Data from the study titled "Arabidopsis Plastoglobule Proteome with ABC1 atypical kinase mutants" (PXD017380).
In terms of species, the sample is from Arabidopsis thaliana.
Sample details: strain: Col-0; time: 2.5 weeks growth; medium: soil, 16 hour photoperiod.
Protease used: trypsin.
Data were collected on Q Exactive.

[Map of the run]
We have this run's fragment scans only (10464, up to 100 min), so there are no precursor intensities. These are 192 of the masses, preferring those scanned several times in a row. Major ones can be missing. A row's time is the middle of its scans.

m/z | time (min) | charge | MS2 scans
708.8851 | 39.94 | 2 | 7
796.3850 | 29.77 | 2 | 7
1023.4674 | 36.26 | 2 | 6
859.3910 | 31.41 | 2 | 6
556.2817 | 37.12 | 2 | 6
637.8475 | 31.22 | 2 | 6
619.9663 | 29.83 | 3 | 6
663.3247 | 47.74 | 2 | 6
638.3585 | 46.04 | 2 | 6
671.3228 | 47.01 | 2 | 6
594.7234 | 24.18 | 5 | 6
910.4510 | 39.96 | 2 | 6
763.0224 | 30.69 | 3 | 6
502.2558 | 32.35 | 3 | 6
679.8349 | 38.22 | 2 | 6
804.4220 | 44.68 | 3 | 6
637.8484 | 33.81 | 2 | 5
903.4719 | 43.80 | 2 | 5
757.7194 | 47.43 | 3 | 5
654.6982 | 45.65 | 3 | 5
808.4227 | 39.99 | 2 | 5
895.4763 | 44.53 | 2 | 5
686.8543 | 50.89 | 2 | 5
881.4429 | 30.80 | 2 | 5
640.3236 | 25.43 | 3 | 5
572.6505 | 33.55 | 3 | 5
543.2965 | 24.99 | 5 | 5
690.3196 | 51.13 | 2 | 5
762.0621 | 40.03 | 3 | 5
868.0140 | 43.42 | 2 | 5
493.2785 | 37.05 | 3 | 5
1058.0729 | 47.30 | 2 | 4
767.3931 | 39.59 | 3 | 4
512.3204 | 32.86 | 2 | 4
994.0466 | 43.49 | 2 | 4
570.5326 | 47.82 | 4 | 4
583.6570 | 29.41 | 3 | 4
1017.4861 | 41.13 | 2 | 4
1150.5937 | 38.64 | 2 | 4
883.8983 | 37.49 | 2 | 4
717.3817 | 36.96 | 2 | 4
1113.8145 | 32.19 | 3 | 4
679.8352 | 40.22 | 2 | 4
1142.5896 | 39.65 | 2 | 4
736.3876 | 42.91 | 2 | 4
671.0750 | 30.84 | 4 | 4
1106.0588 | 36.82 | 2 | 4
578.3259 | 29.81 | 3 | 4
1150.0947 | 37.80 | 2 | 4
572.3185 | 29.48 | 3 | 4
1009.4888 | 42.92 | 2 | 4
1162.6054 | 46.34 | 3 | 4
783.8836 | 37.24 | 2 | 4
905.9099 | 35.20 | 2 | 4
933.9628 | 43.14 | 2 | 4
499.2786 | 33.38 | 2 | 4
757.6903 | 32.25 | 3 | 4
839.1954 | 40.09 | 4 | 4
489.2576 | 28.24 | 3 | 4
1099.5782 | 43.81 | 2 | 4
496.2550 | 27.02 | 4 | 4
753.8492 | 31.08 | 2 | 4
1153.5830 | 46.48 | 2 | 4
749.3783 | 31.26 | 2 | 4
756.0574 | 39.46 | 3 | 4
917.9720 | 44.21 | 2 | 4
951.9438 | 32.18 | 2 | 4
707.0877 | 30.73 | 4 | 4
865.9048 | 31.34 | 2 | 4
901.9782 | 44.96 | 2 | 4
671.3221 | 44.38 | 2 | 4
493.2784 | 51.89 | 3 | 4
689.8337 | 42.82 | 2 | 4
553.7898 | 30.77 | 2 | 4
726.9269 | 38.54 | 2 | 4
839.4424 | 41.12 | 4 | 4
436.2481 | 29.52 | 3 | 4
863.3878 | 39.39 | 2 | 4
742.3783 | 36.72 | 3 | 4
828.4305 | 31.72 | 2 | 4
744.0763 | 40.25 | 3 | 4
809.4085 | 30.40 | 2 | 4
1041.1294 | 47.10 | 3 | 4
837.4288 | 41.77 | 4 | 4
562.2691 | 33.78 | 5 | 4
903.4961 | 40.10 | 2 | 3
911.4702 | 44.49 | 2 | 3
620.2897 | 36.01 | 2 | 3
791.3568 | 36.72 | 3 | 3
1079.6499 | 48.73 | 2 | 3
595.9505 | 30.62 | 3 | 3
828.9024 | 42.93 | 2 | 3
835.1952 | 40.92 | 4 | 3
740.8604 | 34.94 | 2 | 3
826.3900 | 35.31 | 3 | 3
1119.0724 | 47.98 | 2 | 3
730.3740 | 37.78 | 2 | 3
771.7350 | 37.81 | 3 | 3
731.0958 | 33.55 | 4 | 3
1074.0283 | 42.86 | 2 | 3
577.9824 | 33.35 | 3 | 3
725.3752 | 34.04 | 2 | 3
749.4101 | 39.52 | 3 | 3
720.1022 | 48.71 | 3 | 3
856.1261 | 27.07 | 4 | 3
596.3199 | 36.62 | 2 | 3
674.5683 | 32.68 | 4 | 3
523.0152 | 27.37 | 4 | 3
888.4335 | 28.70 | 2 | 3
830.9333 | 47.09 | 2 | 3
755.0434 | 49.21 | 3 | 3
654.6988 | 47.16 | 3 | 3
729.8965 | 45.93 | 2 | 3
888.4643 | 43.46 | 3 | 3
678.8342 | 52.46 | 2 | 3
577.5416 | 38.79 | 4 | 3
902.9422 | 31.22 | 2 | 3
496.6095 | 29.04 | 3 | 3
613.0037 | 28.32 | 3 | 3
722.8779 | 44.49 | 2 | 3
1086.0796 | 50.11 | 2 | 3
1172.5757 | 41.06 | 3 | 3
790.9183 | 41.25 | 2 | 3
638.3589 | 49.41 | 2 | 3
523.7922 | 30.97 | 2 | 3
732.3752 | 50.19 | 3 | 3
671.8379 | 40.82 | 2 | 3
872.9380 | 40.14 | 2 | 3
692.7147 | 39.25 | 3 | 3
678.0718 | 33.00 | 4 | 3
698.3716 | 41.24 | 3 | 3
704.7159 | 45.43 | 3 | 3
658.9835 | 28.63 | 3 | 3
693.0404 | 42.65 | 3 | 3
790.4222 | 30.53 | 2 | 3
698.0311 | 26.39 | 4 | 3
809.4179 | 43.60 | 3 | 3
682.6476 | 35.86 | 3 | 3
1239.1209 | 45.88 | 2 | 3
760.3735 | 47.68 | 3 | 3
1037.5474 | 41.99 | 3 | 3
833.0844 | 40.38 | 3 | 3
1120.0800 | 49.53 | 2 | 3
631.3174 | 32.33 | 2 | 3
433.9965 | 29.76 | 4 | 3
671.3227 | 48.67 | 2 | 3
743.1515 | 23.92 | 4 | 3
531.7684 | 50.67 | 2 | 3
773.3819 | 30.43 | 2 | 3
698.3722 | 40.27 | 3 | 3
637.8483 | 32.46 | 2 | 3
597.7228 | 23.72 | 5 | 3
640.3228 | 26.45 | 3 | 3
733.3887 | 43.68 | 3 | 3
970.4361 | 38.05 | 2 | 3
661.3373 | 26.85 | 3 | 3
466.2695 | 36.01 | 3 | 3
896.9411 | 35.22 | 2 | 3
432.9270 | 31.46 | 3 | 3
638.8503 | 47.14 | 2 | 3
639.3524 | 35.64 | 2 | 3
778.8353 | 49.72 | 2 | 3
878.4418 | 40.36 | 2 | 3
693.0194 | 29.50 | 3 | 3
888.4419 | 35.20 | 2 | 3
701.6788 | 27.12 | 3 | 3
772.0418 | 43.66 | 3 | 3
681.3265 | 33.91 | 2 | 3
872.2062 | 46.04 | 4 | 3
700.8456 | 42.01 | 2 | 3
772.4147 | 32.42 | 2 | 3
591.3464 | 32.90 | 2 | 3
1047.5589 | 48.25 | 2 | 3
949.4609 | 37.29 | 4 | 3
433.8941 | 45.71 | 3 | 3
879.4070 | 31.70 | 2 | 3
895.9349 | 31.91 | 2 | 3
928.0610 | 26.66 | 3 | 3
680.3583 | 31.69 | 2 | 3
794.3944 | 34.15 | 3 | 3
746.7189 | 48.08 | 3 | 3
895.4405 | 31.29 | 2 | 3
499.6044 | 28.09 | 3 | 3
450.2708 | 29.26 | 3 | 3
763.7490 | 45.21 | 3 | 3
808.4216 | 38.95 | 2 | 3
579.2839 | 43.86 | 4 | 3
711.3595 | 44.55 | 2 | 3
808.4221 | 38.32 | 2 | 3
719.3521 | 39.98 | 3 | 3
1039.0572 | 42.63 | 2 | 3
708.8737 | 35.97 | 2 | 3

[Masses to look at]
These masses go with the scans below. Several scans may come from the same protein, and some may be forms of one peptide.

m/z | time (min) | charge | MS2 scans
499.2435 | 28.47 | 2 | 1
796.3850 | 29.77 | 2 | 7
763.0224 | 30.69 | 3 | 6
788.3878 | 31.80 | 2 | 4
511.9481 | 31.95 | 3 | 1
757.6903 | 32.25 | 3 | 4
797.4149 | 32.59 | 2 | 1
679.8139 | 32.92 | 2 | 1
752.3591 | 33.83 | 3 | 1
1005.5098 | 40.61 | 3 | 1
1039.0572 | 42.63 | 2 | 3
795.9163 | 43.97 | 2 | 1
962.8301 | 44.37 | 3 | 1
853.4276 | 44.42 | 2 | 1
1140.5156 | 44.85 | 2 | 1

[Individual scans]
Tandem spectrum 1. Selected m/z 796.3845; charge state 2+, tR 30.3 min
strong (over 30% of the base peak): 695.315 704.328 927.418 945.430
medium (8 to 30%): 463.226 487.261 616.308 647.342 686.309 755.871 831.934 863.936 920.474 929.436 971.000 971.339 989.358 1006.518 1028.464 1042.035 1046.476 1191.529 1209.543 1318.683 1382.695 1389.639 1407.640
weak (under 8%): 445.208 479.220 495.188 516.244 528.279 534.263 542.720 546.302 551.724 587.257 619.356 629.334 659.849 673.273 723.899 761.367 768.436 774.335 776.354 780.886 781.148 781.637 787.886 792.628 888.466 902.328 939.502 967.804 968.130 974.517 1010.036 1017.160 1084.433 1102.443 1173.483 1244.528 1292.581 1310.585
Match: ALPTYTP[Oxidation]ESPGDATR
P(correct): 0.35
Lower-ranked matches: something else (prob. 0.65)
Protein: Transketolase-1, chloroplastic (TKL-1, Q8RWV0), if the peptide is right
Peaks accounted for:
y4-NH3: 445.208
b5-H2O: 528.279
b5: 546.302
y6: 616.308
b6-H2O: 629.334
b6: 647.342
y7-NH3: 686.309
y13-H2O++: 695.315
y13++: 704.328
prec-NH3++: 787.886
y9-H2O: 927.418
y9: 945.430
y10-H2O: 1028.464
y10: 1046.476
y11-H2O: 1191.529
y11: 1209.543
y12-H2O: 1292.581
y12: 1310.585
y13-H2O: 1389.639
y13: 1407.640

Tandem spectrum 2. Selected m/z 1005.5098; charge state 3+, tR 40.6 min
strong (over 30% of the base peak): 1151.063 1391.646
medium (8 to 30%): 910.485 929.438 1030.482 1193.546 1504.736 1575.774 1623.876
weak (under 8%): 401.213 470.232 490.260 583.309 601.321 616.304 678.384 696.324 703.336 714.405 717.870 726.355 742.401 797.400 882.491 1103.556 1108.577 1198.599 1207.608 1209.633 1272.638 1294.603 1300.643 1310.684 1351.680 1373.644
Match: SIITGELPAGWEK[Carbamidomethyl]ALPTYTPESPGDATR
P(correct): 0.35
Lower-ranked matches: SIITGELPAGWE[Carbamidomethyl]KALPTYTPESPGDATR (prob. 0.05); something else (prob. 0.60)
Positional isomers that this scan does not fully resolve.
Protein: Transketolase-1, chloroplastic (TKL-1, Q8RWV0), if the peptide is right
Peaks accounted for, assuming the first:
b6-H2O: 583.309
b6: 601.321
y6: 616.304
y13++: 696.324
y7: 703.336
b7: 714.405
internal PAGWEK[Carbamidomethyl]: 726.355
b9: 882.491
y9: 929.438
y10: 1030.482
y21++: 1151.063
y11: 1193.546
y22-H2O++: 1198.599
y22++: 1207.608
y12: 1294.603
y24++: 1300.643
y13-H2O: 1373.644
y13: 1391.646
y14: 1504.736
y15: 1575.774
b15: 1623.876

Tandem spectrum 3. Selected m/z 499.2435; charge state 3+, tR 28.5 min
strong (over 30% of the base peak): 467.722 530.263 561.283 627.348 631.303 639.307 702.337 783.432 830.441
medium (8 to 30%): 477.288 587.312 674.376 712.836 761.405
Match: AFGDFQKATPEER
P(correct): 0.99
Protein: Transketolase-1, chloroplastic (TKL-1, Q8RWV0)
Peaks accounted for:
y4: 530.263
y5: 631.303
y11++: 639.307
y6: 702.337
y12++: 712.836
y7: 830.441

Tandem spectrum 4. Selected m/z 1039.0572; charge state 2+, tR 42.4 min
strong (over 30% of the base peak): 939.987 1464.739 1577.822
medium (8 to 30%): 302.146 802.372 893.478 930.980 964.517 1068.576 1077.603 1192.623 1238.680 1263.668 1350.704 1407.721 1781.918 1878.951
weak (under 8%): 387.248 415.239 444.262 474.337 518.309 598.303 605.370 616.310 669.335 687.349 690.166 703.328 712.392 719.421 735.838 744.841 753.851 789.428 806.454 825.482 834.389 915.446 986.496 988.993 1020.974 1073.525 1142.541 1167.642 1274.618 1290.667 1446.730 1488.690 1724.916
Match: VVPGFLGGSADLASSNMTLLK
P(correct): 0.99
Protein: Transketolase-1, chloroplastic (TKL-1, Q8RWV0)
Peaks accounted for:
internal PGFL: 415.239
y4: 474.337
y5: 605.370
y6: 719.421
y16++: 789.428
y7: 806.454
y8: 893.478
y19-H2O++: 930.980
y19++: 939.987
y9: 964.517
y10: 1077.603
y11: 1192.623
y12: 1263.668
y13: 1350.704
y14: 1407.721
y15-H2O: 1446.730
y15: 1464.739
y16: 1577.822
y17: 1724.916
y18: 1781.918
y19: 1878.951

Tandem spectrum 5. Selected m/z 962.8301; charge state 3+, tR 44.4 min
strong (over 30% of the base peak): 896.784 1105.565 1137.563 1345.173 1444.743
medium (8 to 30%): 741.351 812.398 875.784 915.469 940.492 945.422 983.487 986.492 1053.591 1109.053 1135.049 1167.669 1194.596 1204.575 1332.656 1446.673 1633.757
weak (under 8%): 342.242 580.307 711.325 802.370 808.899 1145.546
Match: VVPGFLGGSADLASSNM[Oxidation]TLLKAFGDFQK
P(correct): 0.60
Lower-ranked matches: something else (prob. 0.40)
Protein: Transketolase-1, chloroplastic (TKL-1, Q8RWV0), if the peptide is right
Peaks accounted for:
y7: 812.398
y26+++: 896.784
y8: 940.492
y22-CH4SO++: 1105.565
y21++: 1109.053
y22++: 1137.563

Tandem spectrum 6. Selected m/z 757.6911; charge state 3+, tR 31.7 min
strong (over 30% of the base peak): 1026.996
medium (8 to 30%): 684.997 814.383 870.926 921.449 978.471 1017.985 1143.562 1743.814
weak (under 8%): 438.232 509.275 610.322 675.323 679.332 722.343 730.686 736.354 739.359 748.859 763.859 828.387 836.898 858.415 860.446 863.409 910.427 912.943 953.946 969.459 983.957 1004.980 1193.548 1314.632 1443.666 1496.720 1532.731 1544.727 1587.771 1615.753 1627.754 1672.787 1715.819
Match: AM[Oxidation]PNTLMFRPADGNETAGAYK
P(correct): 0.99
Protein: Transketolase-1, chloroplastic (TKL-1, Q8RWV0)
Peaks accounted for:
y4: 438.232
y5: 509.275
y6: 610.322
y13++: 675.323
y19+++: 684.997
y7-NH3: 722.343
prec-CH4SO+++: 736.354
y7: 739.359
y14++: 748.859
y15++: 814.383
b8-CH4SO: 858.415
y16++: 870.926
y9: 910.427
y17-NH3++: 912.943
y17++: 921.449
y18-H2O++: 969.459
y18++: 978.471
y19-H2O++: 1017.985
y19++: 1026.996
y12: 1193.548
y14: 1496.720
y15: 1627.754

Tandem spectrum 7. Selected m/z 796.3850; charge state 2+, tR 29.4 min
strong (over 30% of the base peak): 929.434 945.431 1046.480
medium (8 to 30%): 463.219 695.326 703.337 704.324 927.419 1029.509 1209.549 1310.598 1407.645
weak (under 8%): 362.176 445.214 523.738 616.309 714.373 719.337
Match: ALPTYTP[Oxidation]ESPGDATR
P(correct): 0.65
Lower-ranked matches: ALPTYTPESP[Oxidation]GDATR (prob. 0.05); something else (prob. 0.30)
Positional isomers that this scan does not fully resolve.
Protein: Transketolase-1, chloroplastic (TKL-1, Q8RWV0), if the peptide is right
Peaks accounted for, assuming the first:
internal PTY: 362.176
internal PTYT: 463.219
y10++: 523.738
y6: 616.309
y13-H2O++: 695.326
y7: 703.337
y13++: 704.324
y9-H2O: 927.419
y9: 945.431
y10: 1046.480
y11: 1209.549
y12: 1310.598
y13: 1407.645

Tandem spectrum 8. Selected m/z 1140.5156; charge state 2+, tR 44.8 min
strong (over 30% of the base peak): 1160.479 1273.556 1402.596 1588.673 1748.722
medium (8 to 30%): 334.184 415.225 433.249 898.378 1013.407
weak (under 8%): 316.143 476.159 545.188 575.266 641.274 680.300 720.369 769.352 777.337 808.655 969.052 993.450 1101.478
Match: VVSFVC[Carbamidomethyl]WELFDEQSDEYK
P(correct): 0.99
Protein: Transketolase-1, chloroplastic (TKL-1, Q8RWV0)
Peaks accounted for:
b4: 433.249
internal C[Carbamidomethyl]WE: 476.159
y5: 641.274
y7: 898.378
y8: 1013.407
y9: 1160.479
y10: 1273.556
y11: 1402.596
y12: 1588.673
y13: 1748.722

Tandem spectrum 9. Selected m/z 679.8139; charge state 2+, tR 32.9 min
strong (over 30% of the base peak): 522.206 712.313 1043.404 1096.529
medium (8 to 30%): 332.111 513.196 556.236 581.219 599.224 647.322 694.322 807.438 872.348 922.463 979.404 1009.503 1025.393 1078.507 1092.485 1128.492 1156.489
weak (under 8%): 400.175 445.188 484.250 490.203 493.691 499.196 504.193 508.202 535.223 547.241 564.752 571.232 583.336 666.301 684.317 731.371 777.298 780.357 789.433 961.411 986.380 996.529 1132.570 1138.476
Match: EHGM[Oxidation]GAIC[Carbamidomethyl]NGIAL
P(correct): 0.90
Lower-ranked matches: EH[Oxidation]GMGAIC[Carbamidomethyl]NGIAL (prob. 0.10)
Positional isomers that this scan does not fully resolve.
Protein: Transketolase-1, chloroplastic (TKL-1, Q8RWV0) (or a close relative)
Peaks accounted for, assuming the first:
internal IC[Carbamidomethyl]NG: 445.188
b9++: 493.691
b10-H2O++: 513.196
b10++: 522.206
b6-CH4SO: 535.223
a6: 571.232
b6-H2O: 581.219
b6: 599.224
y6: 647.322
a7: 684.317
b7: 712.313
b8: 872.348
b10-CH4SO: 979.404
b9: 986.380
b10-H2O: 1025.393
b10: 1043.404
b11-CH4SO: 1092.485
a11: 1128.492
b11-H2O: 1138.476
b11: 1156.489

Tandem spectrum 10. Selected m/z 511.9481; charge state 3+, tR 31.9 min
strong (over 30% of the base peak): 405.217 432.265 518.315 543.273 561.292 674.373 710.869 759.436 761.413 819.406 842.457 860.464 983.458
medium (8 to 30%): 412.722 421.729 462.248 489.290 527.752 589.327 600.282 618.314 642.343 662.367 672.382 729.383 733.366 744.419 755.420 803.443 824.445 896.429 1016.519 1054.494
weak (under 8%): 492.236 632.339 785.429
Match: LPH[Carbamidomethyl]LPGTSIEGVEK
P(correct): 0.70
Lower-ranked matches: something else (prob. 0.30)
Protein: Transketolase-1, chloroplastic (TKL-1, Q8RWV0), if the peptide is right
Peaks accounted for:
b3: 405.217
b8-H2O++: 421.729
internal H[Carbamidomethyl]LPG: 462.248
b4: 518.315
y5-H2O: 543.273
y5: 561.292
b6: 672.382
y6: 674.373
y13++: 710.869
b7-H2O: 755.420
y7: 761.413
b8-H2O: 842.457
b8: 860.464
y10: 1016.519

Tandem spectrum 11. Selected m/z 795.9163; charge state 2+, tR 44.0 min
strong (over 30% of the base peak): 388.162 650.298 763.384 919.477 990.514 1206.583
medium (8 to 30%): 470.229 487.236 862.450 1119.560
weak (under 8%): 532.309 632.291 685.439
Match: ISALSEAGVIYVMTH
P(correct): 0.99
Protein: Transketolase-1, chloroplastic (TKL-1, Q8RWV0) (or a close relative)
Peaks accounted for:
y3: 388.162
y4: 487.236
y5-H2O: 632.291
y5: 650.298
y6: 763.384
y7: 862.450
y8: 919.477
y9: 990.514
y10: 1119.560
y11: 1206.583

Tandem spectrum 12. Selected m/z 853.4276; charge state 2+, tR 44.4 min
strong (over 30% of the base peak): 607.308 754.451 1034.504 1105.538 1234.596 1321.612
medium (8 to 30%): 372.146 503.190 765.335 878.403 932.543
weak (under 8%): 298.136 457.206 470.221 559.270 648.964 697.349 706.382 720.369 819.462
Against scan 11, the neutral mass is about 115.02 Da heavier. Moved by the same mass: that scan's y3 to 503.190 (y4 here), y5 to 765.335 (y6 here), y6 to 878.403 (y7 here), y8 to 1034.504 (y9 here), y9 to 1105.538 (y10 here).
Match: ISALSEAGVIYVMTHD
P(correct): 0.99
Protein: Transketolase-1, chloroplastic (TKL-1, Q8RWV0) (or a close relative)
Peaks accounted for:
y3: 372.146
y4: 503.190
y6: 765.335
y7: 878.403
y9: 1034.504
y10: 1105.538
y11: 1234.596
y12: 1321.612

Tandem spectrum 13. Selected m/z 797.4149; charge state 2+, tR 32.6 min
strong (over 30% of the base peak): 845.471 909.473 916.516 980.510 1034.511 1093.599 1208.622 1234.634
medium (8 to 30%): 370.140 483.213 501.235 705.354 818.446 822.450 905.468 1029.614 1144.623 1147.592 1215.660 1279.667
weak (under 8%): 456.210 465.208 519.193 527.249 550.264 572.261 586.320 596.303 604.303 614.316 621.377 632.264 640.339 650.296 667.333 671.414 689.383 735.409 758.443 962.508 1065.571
Match: LGGSADLASSNM[Oxidation]TLLK
P(correct): 0.90
Protein: Transketolase-1, chloroplastic (TKL-1, Q8RWV0)
Peaks accounted for:
b6: 501.235
a7: 586.320
b7-H2O: 596.303
b7: 614.316
y12++: 640.339
b8-H2O: 667.333
y6-CH4SO: 671.414
y6: 735.409
y7-CH4SO: 758.443
y7: 822.450
y8-CH4SO: 845.471
y8: 909.473
y9-CH4SO: 916.516
y9-H2O: 962.508
y9: 980.510
y10: 1093.599
y11-CH4SO: 1144.623
y11: 1208.622
y12-CH4SO: 1215.660
y12: 1279.667

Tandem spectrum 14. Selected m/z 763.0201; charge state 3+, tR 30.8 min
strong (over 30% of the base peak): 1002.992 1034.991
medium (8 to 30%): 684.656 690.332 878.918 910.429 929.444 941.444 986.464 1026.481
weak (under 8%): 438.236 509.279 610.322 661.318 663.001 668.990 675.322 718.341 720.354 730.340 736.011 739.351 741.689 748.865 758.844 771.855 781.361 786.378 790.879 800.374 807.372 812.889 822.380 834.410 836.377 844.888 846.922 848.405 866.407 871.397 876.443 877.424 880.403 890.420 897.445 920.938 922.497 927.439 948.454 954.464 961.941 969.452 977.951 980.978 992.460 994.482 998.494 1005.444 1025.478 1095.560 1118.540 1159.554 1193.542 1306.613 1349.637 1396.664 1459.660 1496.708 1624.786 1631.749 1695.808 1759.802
Relative to scan 6, the neutral mass is about 15.99 Da heavier. Shared peaks include scan 6's y5, y6, y7, y9, y12, y13++, y14 and y14++. Shifted by that mass, divided by the ion's charge: scan 6's y15++ to 822.380, y16++ to 878.918, y17++ to 929.444, y18++ to 986.464, y19++ to 1034.991.
Match: AM[Oxidation]PNTLM[Oxidation]FRPADGNETAGAYK
P(correct): 0.99
Protein: Transketolase-1, chloroplastic (TKL-1, Q8RWV0)
Peaks accounted for:
y4: 438.236
y5: 509.279
y6: 610.322
y13++: 675.322
y19+++: 690.332
y7: 739.351
prec-CH4SO+++: 741.689
y14++: 748.865
y15++: 822.380
y8-NH3: 836.377
y16-CH4SO++: 846.922
y16++: 878.918
y17-CH4SO++: 897.445
y9: 910.429
y17-NH3++: 920.938
y17++: 929.444
y18-CH4SO++: 954.464
y18-NH3++: 977.951
y18++: 986.464
y19-CH4SO++: 1002.992
y19-NH3++: 1026.481
y19++: 1034.991
y12: 1193.542
y13: 1349.637
y14: 1496.708

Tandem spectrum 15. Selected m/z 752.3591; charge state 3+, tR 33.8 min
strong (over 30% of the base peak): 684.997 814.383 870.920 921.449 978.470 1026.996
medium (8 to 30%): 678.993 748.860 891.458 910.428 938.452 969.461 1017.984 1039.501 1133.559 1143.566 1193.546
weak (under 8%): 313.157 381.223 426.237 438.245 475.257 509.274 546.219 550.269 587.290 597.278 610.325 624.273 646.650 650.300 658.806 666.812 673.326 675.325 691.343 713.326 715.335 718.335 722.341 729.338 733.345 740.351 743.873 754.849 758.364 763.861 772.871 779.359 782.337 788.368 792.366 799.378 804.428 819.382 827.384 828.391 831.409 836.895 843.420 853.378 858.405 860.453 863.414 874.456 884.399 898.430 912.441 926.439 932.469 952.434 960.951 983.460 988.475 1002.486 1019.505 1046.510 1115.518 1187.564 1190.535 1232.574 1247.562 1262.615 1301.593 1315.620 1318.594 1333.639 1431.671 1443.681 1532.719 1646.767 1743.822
Compared with scan 6, this peptide measures about 16.00 Da lighter. Shared peaks include that scan's y13++, y14++, y15++, y16++, y17++, y18++, y19++ and y19+++.
Match: AMPNTLMFRPADGNETAGAYK
P(correct): 0.99
Protein: Transketolase-1, chloroplastic (TKL-1, Q8RWV0)
Peaks accounted for:
internal PNTL: 426.237
y5: 509.274
y12++: 597.278
y6: 610.325
y13-NH3++: 666.812
b12++: 673.326
y13++: 675.325
y19+++: 684.997
y7-NH3: 722.341
y14-NH3++: 740.351
y14++: 748.860
y15++: 814.383
y16++: 870.920
y9: 910.428
y17-H2O++: 912.441
y17++: 921.449
y18-H2O++: 969.461
y18++: 978.470
y19-H2O++: 1017.984
y19++: 1026.996
y12: 1193.546

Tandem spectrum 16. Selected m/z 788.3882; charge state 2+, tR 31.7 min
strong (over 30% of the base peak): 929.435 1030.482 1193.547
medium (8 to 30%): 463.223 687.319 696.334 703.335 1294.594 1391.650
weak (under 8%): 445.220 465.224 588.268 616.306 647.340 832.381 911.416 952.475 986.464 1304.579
Match: ALPTYTPESPGDATR
P(correct): 0.99
Protein: Transketolase-1, chloroplastic (TKL-1, Q8RWV0)
Peaks accounted for:
internal PTYT: 463.223
y9++: 465.224
y11-H2O++: 588.268
y6: 616.306
b6: 647.340
y13-H2O++: 687.319
y13++: 696.334
y7: 703.335
y8: 832.381
y9-H2O: 911.416
y9: 929.435
y10: 1030.482
y11: 1193.547
y12: 1294.594
y13: 1391.650

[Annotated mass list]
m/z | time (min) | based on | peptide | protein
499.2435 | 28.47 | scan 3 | AFGDFQKATPEER | TKL-1
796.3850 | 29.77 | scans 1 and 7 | ALPTYTP[Oxidation]ESPGDATR (uncertain) | TKL-1, if the peptide is right
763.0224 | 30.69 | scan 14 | AM[Oxidation]PNTLM[Oxidation]FRPADGNETAGAYK | TKL-1
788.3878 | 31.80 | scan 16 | ALPTYTPESPGDATR | TKL-1
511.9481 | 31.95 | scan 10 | LPH[Carbamidomethyl]LPGTSIEGVEK (uncertain) | TKL-1, if the peptide is right
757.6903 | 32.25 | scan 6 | AM[Oxidation]PNTLMFRPADGNETAGAYK | TKL-1
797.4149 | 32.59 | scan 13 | LGGSADLASSNM[Oxidation]TLLK | TKL-1
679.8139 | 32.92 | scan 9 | EHGM[Oxidation]GAIC[Carbamidomethyl]NGIAL (site uncertain) | TKL-1 (or a close relative)
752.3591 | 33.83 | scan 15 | AMPNTLMFRPADGNETAGAYK | TKL-1
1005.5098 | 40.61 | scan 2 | SIITGELPAGWEK[Carbamidomethyl]ALPTYTPESPGDATR (only a guess) | TKL-1, if the peptide is right
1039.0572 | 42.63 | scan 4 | VVPGFLGGSADLASSNMTLLK | TKL-1
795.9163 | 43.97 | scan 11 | ISALSEAGVIYVMTH | TKL-1 (or a close relative)
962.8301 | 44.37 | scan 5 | VVPGFLGGSADLASSNM[Oxidation]TLLKAFGDFQK (uncertain) | TKL-1, if the peptide is right
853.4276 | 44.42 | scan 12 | ISALSEAGVIYVMTHD | TKL-1 (or a close relative)
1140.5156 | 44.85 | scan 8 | VVSFVC[Carbamidomethyl]WELFDEQSDEYK | TKL-1

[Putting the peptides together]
- Scans 3, 4, 6, 8, 9, 11, 12, 13, 14, 15 and 16: 9 peptides of Transketolase-1, chloroplastic (TKL-1, Q8RWV0). These scans cover residues 420-434, 447-480, 488-500, 525-540, 562-582 and 658-675 of its 741 residues. 3 of the peptides could also come from a close relative. Scans 1, 2, 5, 7 and 10 may belong here too.